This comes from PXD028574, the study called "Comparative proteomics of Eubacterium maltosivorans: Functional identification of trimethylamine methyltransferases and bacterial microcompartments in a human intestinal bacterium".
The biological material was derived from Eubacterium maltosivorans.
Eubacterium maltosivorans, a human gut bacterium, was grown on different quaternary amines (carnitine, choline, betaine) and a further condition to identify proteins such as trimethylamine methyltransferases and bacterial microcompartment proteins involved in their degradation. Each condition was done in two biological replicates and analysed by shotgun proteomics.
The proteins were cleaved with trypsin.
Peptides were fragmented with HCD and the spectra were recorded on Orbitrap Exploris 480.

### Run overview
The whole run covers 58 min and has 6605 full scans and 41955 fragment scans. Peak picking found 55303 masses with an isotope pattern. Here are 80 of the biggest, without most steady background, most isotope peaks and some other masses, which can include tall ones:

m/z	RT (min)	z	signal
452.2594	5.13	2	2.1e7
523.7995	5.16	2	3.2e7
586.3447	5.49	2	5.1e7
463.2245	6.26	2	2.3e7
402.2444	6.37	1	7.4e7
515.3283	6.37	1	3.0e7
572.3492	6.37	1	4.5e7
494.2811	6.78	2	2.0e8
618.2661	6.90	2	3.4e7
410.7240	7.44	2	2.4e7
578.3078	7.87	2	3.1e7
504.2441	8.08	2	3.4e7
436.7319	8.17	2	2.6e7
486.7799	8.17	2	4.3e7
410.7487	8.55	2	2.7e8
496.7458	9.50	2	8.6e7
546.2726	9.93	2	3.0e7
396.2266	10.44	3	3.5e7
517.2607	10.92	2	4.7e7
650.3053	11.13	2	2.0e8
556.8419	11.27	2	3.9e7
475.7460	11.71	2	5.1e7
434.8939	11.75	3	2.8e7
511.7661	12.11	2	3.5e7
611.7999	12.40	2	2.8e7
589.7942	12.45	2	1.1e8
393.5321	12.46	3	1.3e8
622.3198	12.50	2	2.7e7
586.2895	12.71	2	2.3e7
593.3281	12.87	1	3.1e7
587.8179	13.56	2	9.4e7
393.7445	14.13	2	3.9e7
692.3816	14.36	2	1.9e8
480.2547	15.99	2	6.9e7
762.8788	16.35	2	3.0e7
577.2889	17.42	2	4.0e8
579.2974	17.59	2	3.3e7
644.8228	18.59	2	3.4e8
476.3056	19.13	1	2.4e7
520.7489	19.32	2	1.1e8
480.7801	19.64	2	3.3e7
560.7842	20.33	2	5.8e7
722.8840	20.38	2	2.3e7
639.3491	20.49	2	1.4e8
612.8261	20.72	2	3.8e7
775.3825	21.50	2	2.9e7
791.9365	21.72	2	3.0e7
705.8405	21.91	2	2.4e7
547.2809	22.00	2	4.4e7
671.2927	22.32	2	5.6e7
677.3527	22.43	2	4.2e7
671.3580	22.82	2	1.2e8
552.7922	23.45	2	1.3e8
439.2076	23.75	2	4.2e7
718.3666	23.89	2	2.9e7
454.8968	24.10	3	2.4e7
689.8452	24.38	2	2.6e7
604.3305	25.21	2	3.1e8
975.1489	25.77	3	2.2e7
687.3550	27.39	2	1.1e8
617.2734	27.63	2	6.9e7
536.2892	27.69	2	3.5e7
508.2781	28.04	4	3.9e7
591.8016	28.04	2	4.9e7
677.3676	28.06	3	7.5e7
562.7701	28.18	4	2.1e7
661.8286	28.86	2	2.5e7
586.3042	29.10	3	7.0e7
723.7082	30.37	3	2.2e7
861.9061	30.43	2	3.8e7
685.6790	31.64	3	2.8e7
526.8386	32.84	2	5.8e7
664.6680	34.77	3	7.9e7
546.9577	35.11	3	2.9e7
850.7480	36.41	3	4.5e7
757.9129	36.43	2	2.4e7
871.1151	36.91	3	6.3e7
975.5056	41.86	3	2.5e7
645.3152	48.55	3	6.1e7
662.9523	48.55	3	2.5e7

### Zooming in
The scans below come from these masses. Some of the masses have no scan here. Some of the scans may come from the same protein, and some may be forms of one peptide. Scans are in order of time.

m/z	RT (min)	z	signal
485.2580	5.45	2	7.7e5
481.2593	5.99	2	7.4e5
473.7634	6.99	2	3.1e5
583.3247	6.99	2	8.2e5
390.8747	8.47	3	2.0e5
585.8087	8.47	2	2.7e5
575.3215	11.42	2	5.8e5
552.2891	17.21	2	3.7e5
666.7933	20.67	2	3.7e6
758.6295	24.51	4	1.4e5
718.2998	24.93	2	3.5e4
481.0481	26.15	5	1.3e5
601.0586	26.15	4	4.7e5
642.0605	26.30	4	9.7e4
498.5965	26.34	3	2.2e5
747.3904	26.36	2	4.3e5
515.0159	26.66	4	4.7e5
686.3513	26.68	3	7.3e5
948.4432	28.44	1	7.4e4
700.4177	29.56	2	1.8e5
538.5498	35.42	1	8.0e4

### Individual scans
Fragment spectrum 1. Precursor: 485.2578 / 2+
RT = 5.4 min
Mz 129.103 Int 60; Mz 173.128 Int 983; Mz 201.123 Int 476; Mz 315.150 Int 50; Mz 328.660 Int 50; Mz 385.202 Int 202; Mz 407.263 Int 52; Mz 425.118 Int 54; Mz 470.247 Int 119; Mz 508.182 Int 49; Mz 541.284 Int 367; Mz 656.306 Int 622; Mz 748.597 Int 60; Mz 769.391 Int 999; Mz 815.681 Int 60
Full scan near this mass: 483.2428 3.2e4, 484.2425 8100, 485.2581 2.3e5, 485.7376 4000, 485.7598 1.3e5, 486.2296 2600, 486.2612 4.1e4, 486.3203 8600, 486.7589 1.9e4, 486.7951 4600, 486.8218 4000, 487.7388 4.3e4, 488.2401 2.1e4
Candidate peptides:
- TVIDASHAR (99%)
From: Phosphoenolpyruvate-protein phosphotransferase (ptsP, A0A4P9CE02)
Matched peaks: a2 (173.128); b2 (201.123); y6^2 (328.660); y7^2 (385.202); y4 (470.247); y5 (541.284); y6 (656.306); y7 (769.391)

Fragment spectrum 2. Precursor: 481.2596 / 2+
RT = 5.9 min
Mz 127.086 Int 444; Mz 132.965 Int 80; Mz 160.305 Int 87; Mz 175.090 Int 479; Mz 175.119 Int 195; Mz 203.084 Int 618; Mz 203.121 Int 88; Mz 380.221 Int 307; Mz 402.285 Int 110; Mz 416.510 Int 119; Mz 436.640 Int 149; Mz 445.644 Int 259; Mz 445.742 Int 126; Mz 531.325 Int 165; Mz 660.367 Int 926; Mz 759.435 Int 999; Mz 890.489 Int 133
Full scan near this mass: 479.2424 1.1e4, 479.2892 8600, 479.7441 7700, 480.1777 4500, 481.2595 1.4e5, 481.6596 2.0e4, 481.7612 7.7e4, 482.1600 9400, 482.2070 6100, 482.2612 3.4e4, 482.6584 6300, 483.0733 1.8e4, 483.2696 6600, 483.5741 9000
Candidate peptides:
- AMVEEVKR (99%)
From: Arylesterase (CPZ25_004990, A0A2A5T9X8)
Matched peaks: a2 (175.090); y1 (175.119); b2 (203.084); y6^2 (380.221); y3 (402.285); y7^2 (445.742); y4 (531.325); y5 (660.367); y6 (759.435)

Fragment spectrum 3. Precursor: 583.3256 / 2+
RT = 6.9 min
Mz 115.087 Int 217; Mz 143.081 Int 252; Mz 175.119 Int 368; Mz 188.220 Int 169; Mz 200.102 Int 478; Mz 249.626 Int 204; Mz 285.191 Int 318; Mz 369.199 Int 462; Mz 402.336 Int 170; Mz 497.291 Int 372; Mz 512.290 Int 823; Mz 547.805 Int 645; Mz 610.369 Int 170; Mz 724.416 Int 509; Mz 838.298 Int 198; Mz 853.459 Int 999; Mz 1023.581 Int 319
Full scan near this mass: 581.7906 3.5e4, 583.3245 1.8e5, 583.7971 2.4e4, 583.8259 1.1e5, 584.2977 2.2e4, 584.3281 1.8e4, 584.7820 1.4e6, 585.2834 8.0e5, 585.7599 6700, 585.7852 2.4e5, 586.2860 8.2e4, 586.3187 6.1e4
Candidate peptides:
- AAGLENLKGHR (99%)
From: Phosphoserine aminotransferase (serC, A0A4P9CB50)
Matched peaks: a2 (115.087); b2 (143.081); y1 (175.119); b3 (200.102); y3 (369.199); y4 (497.291); y9^2 (512.290); y10^2 (547.805); y5 (610.369); y6 (724.416); y7 (853.459); y9 (1023.581)

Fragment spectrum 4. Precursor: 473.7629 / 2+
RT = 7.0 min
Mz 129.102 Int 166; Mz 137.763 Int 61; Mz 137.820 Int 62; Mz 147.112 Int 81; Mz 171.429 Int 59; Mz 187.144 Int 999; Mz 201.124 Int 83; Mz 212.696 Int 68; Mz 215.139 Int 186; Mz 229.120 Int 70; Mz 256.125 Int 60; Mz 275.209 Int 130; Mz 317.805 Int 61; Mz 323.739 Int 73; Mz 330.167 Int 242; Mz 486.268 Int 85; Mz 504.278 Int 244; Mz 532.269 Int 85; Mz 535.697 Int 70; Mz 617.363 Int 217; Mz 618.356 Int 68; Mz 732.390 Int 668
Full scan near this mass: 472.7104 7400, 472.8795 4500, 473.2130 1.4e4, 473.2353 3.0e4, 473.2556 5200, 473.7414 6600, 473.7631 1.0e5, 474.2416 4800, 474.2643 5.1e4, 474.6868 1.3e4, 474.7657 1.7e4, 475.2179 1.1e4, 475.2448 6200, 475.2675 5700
Candidate peptides:
- TLDIGGDKK (99%)
From: Phosphoenolpyruvate-protein phosphotransferase (ptsP, A0A4P9CE02)
Matched peaks: y1-H2O (129.102); y1 (147.112); a2 (187.144); internal-LD-CO (201.124); b2 (215.139); internal-LD (229.120); y2 (275.209); b3 (330.167); y5-H2O (486.268); y5 (504.278); y6 (617.363); y7 (732.390)

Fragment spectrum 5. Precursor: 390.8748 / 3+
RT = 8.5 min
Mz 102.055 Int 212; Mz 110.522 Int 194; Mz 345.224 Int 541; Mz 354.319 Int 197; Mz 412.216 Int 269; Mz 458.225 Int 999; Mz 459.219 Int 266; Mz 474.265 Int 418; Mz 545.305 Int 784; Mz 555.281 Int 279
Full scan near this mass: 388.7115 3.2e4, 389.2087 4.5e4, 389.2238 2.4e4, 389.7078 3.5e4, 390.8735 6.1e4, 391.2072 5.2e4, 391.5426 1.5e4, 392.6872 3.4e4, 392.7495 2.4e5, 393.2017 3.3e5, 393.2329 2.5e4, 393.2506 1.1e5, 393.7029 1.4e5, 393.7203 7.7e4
Candidate peptides:
- KVDDPAAEVAR (99%)
From: Phosphoenolpyruvate-protein phosphotransferase (ptsP, A0A4P9CE02)
Matched peaks: immonium E (102.055); y3 (345.224); b4 (458.225); y4 (474.265); y5 (545.305); b5 (555.281)

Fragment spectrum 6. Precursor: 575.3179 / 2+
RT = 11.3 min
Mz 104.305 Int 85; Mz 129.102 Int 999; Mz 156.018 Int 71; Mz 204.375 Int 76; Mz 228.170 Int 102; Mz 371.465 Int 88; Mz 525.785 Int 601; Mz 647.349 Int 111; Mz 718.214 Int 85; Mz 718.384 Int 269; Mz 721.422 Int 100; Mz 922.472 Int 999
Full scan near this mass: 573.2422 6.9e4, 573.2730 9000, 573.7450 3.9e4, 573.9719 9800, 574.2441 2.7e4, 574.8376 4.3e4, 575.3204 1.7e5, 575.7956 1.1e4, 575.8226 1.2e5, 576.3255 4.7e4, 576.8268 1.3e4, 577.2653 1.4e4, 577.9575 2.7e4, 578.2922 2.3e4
Candidate peptides:
- VKGFATNIGSR (90%)
From: Phosphoenolpyruvate-protein phosphotransferase (ptsP, A0A4P9CE02)
Matched peaks: b2 (228.170); y10^2 (525.785); y6 (647.349); b7 (718.384); y9 (922.472)

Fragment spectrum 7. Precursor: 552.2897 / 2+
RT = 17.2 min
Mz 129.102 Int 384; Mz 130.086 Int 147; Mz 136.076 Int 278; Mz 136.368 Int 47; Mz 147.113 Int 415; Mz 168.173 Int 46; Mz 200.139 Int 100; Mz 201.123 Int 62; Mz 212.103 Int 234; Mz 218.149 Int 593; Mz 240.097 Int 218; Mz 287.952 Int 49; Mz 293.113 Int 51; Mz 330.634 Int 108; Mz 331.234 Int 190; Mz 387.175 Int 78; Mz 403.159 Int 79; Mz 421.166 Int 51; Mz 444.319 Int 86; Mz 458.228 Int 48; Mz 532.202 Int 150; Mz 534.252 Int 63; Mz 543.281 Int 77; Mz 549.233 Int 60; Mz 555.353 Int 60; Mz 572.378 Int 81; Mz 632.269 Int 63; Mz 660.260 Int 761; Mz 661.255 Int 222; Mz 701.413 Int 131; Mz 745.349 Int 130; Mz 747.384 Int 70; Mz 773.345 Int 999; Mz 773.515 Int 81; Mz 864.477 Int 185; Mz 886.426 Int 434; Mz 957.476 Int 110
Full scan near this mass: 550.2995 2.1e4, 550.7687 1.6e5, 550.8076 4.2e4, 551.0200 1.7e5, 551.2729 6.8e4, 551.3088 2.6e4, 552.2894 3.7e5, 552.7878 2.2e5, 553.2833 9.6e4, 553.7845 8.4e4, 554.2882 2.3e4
Candidate peptides:
- AMEAEAGLALK (95%)
From: Uncharacterized protein (CPZ25_004230, A0A4P9C780)
Matched peaks: y1-H2O (129.102); y1-NH3 (130.086); y1 (147.113); y3 (331.234); b4 (403.159); y4 (444.319); b5 (532.202); parent-H2O^2 (543.281); y6-NH3 (555.353); y6 (572.378); a7 (632.269); b7 (660.260); y7 (701.413); a8 (745.349); b8 (773.345); b10 (957.476)

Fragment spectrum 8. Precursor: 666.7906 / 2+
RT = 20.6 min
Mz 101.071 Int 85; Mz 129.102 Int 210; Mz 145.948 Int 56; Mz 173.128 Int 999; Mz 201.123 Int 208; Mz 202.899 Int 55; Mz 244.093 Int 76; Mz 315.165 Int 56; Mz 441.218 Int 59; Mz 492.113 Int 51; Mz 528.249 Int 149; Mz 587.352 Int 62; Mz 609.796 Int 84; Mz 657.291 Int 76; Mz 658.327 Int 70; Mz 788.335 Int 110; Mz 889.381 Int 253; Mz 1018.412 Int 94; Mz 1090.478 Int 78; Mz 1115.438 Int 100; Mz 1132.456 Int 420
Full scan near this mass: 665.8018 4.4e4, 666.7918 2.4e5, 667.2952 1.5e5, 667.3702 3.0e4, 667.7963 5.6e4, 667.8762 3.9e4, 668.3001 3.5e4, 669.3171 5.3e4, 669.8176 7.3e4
Candidate peptides:
- TVNETMESYMK (99%)
From: Trigger factor (tig, A0A4P9CCH0)
Matched peaks: y1-H2O (129.102); a2 (173.128); b2 (201.123); internal-NE (244.093); b3 (315.165); y3 (441.218); y4 (528.249); y5 (657.291); y6 (788.335); y7 (889.381); y8 (1018.412); y9-NH3 (1115.438); y9 (1132.456)

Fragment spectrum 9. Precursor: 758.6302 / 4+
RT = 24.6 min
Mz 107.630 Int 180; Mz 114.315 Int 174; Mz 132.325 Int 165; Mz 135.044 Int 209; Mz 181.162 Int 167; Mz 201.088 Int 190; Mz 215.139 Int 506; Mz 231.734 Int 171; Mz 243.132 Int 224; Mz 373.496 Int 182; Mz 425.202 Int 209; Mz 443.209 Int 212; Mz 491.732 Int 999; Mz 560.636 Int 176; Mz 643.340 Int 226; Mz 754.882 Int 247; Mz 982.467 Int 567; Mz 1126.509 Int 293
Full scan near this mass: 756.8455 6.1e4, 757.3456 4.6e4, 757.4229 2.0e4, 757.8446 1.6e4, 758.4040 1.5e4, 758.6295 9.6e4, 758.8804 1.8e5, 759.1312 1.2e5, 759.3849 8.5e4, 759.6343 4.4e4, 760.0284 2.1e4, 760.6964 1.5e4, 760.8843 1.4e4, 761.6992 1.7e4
Candidate peptides:
- ELEAVTTDGHKVELVGNIGSPNDTDGVHK (60%)
From: Phosphoenolpyruvate-protein phosphotransferase (ptsP, A0A4P9CE02), if the peptide is right
Matched peaks: internal-EA (201.088); a2 (215.139); b2 (243.132); b4-H2O (425.202); b4 (443.209); y9^2 (491.732); b6 (643.340); y9 (982.467); y11 (1126.509)

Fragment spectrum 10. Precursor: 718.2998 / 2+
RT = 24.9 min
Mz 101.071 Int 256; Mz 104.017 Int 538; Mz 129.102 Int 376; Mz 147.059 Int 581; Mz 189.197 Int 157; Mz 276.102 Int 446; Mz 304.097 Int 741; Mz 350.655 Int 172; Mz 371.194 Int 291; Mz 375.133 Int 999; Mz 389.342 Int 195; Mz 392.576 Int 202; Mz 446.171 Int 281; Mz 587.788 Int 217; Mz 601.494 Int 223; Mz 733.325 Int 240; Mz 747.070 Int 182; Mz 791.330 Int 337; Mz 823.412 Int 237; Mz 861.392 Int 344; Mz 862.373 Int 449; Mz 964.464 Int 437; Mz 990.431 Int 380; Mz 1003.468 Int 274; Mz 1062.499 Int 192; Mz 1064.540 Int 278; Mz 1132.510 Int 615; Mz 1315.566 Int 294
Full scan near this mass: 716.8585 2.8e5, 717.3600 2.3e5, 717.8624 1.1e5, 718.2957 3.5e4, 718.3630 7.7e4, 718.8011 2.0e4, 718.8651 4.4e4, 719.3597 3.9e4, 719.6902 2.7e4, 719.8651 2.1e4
Candidate peptides: no confident match

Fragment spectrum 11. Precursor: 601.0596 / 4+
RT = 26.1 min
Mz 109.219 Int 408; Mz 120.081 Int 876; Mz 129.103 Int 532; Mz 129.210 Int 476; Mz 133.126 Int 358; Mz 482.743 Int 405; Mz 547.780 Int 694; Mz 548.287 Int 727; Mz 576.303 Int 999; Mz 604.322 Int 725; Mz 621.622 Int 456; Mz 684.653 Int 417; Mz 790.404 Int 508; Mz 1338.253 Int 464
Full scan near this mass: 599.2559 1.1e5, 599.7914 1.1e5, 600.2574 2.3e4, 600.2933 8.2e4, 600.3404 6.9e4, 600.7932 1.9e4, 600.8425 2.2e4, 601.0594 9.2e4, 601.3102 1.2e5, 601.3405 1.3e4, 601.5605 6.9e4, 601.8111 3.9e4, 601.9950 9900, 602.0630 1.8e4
Candidate peptides:
- DTKGGAGHGSLIIFGAEDVSDAKR (60%)
From: Propanediol utilization microcompartment protein PduB (CPZ25_010725, A0A4P9C8C6), if the peptide is right
Matched peaks: immonium F (120.081); b12^2 (547.780); y5 (576.303); b13^2 (604.322); y7 (790.404)

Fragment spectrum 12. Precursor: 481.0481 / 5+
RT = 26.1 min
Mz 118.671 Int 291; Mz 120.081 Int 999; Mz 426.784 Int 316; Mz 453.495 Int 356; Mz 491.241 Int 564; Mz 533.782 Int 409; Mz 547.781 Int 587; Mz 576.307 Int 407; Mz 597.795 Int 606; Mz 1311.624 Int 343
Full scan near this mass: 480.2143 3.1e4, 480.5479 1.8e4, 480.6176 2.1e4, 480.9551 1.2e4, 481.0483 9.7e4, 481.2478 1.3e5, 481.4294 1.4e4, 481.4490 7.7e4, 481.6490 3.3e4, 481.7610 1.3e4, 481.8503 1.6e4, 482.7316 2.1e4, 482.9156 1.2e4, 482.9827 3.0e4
Candidate peptides:
- DTKGGAGHGSLIIFGAEDVSDAKR (60%)
From: Propanediol utilization microcompartment protein PduB (CPZ25_010725, A0A4P9C8C6), if the peptide is right
Matched peaks: immonium F (120.081); b11^2 (491.241); b12^2 (547.781); y5 (576.307); y11^2 (597.795)

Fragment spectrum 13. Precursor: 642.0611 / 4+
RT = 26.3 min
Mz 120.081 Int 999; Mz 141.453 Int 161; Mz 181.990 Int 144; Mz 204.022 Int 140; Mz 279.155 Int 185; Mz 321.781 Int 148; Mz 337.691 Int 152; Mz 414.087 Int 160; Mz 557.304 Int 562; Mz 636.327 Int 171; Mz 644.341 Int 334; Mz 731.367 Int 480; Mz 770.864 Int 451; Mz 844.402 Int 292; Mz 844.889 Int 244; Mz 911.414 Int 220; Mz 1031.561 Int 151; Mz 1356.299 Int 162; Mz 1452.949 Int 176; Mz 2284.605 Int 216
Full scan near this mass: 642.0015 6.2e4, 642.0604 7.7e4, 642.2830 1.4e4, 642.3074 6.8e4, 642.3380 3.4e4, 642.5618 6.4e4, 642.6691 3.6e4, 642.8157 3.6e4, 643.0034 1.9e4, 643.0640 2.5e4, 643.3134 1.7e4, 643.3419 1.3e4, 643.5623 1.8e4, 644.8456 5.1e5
Candidate peptides:
- AGERPEAAEKN[Deamidated]GTVEFFSSPIDGR (90%)
From: PTS glucose transporter subunit IIA (CPZ25_020425, A0A4P9CF28)
Matched peaks: immonium F (120.081); y5^2 (279.155); y5 (557.304); y6 (644.341); y7 (731.367); b15^2 (770.864); b16^2 (844.402); b9 (911.414)

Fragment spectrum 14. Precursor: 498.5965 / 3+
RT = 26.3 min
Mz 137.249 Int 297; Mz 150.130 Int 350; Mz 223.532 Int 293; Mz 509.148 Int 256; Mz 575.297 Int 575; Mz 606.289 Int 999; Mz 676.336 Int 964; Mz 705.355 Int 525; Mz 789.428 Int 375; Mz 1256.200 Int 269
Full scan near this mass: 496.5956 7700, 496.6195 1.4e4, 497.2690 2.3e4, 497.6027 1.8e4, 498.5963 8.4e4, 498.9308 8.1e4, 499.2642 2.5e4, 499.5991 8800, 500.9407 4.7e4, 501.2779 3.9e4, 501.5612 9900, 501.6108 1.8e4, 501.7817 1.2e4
Candidate peptides:
- SGKADFVLTGNWAK (90%)
From: Phosphoserine aminotransferase (serC, A0A4P9CB50)
Matched peaks: y5 (575.297); b6 (606.289); y6 (676.336); b7 (705.355); y7 (789.428)

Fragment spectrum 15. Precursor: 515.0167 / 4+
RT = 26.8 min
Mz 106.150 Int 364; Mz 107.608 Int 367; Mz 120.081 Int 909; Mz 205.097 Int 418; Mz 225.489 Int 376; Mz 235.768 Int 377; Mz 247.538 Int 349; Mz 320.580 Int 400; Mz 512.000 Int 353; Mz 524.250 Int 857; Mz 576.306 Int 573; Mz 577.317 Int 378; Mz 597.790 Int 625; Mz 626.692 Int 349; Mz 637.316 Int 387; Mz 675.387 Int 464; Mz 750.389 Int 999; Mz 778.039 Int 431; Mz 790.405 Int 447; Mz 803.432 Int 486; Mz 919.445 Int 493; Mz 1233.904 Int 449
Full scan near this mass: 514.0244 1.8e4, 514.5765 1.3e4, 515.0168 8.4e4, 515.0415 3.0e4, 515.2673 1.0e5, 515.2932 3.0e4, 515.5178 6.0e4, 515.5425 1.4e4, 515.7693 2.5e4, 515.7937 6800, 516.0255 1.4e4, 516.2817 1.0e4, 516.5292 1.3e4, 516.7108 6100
Candidate peptides:
- GGAGHGSLIIFGAEDVSDAKR (90%)
From: Propanediol utilization microcompartment protein PduB (CPZ25_010725, A0A4P9C8C6)
Matched peaks: immonium F (120.081); internal-FG (205.097); y10^2 (524.250); y5 (576.306); y11^2 (597.790); b8 (637.316); y6 (675.387); b9 (750.389); y7 (790.405); y8 (919.445)

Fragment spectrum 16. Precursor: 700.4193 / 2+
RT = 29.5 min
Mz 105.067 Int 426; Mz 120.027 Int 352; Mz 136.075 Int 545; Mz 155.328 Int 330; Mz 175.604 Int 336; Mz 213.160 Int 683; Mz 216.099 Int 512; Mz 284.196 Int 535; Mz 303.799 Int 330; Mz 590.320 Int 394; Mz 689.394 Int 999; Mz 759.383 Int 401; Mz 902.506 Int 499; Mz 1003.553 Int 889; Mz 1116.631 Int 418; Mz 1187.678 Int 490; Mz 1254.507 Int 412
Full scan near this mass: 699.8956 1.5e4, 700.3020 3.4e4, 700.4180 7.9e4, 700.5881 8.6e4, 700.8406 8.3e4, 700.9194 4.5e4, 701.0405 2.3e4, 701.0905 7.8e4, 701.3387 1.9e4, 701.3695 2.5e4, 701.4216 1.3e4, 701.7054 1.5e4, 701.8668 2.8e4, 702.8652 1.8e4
Candidate peptides:
- VLAITNVVGSSIAR (90%)
From: Glutamine--fructose-6-phosphate aminotransferase [isomerizing] (glmS, A0A4P9CAF1)
Matched peaks: b2 (213.160); internal-TN (216.099); b3 (284.196); y6 (590.320); y7 (689.394); y9 (902.506); y10 (1003.553); y11 (1116.631); y12 (1187.678)

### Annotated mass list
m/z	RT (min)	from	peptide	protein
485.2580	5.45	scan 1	TVIDASHAR	ptsP
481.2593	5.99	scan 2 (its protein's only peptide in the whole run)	AMVEEVKR	Arylesterase (A0A2A5T9X8) (rests on one peptide)
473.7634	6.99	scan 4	TLDIGGDKK	ptsP
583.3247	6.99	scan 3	AAGLENLKGHR	serC
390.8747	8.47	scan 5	KVDDPAAEVAR	ptsP
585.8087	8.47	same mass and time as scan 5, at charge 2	KVDDPAAEVAR	ptsP
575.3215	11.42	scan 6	VKGFATNIGSR	ptsP
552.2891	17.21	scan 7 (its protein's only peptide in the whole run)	AMEAEAGLALK	Uncharacterized protein (A0A4P9C780) (rests on one peptide)
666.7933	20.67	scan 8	TVNETMESYMK	tig
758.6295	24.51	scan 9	ELEAVTTDGHKVELVGNIGSPNDTDGVHK (uncertain)	ptsP, if the peptide is right
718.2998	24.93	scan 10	unlabelled	-
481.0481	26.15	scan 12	DTKGGAGHGSLIIFGAEDVSDAKR (uncertain)	Propanediol utilization microcompartment protein PduB (A0A4P9C8C6), if the peptide is right
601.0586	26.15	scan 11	DTKGGAGHGSLIIFGAEDVSDAKR (uncertain)	Propanediol utilization microcompartment protein PduB (A0A4P9C8C6), if the peptide is right
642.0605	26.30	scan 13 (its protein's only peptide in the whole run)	AGERPEAAEKN[Deamidated]GTVEFFSSPIDGR	PTS glucose transporter subunit IIA (A0A4P9CF28) (rests on one peptide)
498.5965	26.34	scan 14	SGKADFVLTGNWAK	serC
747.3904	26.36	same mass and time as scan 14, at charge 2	SGKADFVLTGNWAK	serC
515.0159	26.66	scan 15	GGAGHGSLIIFGAEDVSDAKR	Propanediol utilization microcompartment protein PduB (A0A4P9C8C6)
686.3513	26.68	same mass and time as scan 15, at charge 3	GGAGHGSLIIFGAEDVSDAKR	Propanediol utilization microcompartment protein PduB (A0A4P9C8C6)
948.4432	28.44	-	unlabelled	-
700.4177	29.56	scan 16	VLAITNVVGSSIAR	glmS
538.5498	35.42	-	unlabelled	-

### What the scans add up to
- Scans 1, 4, 5 and 6: 4 peptides of Phosphoenolpyruvate-protein phosphotransferase (ptsP, A0A4P9CE02). These scans cover residues 31-41, 175-185, 332-340 and 486-494 of its 577 residues. Scan 9 may belong here too.
- Scans 3 and 14: 2 peptides of Phosphoserine aminotransferase (serC, A0A4P9CB50). These scans cover residues 91-104 and 319-329 of its 362 residues.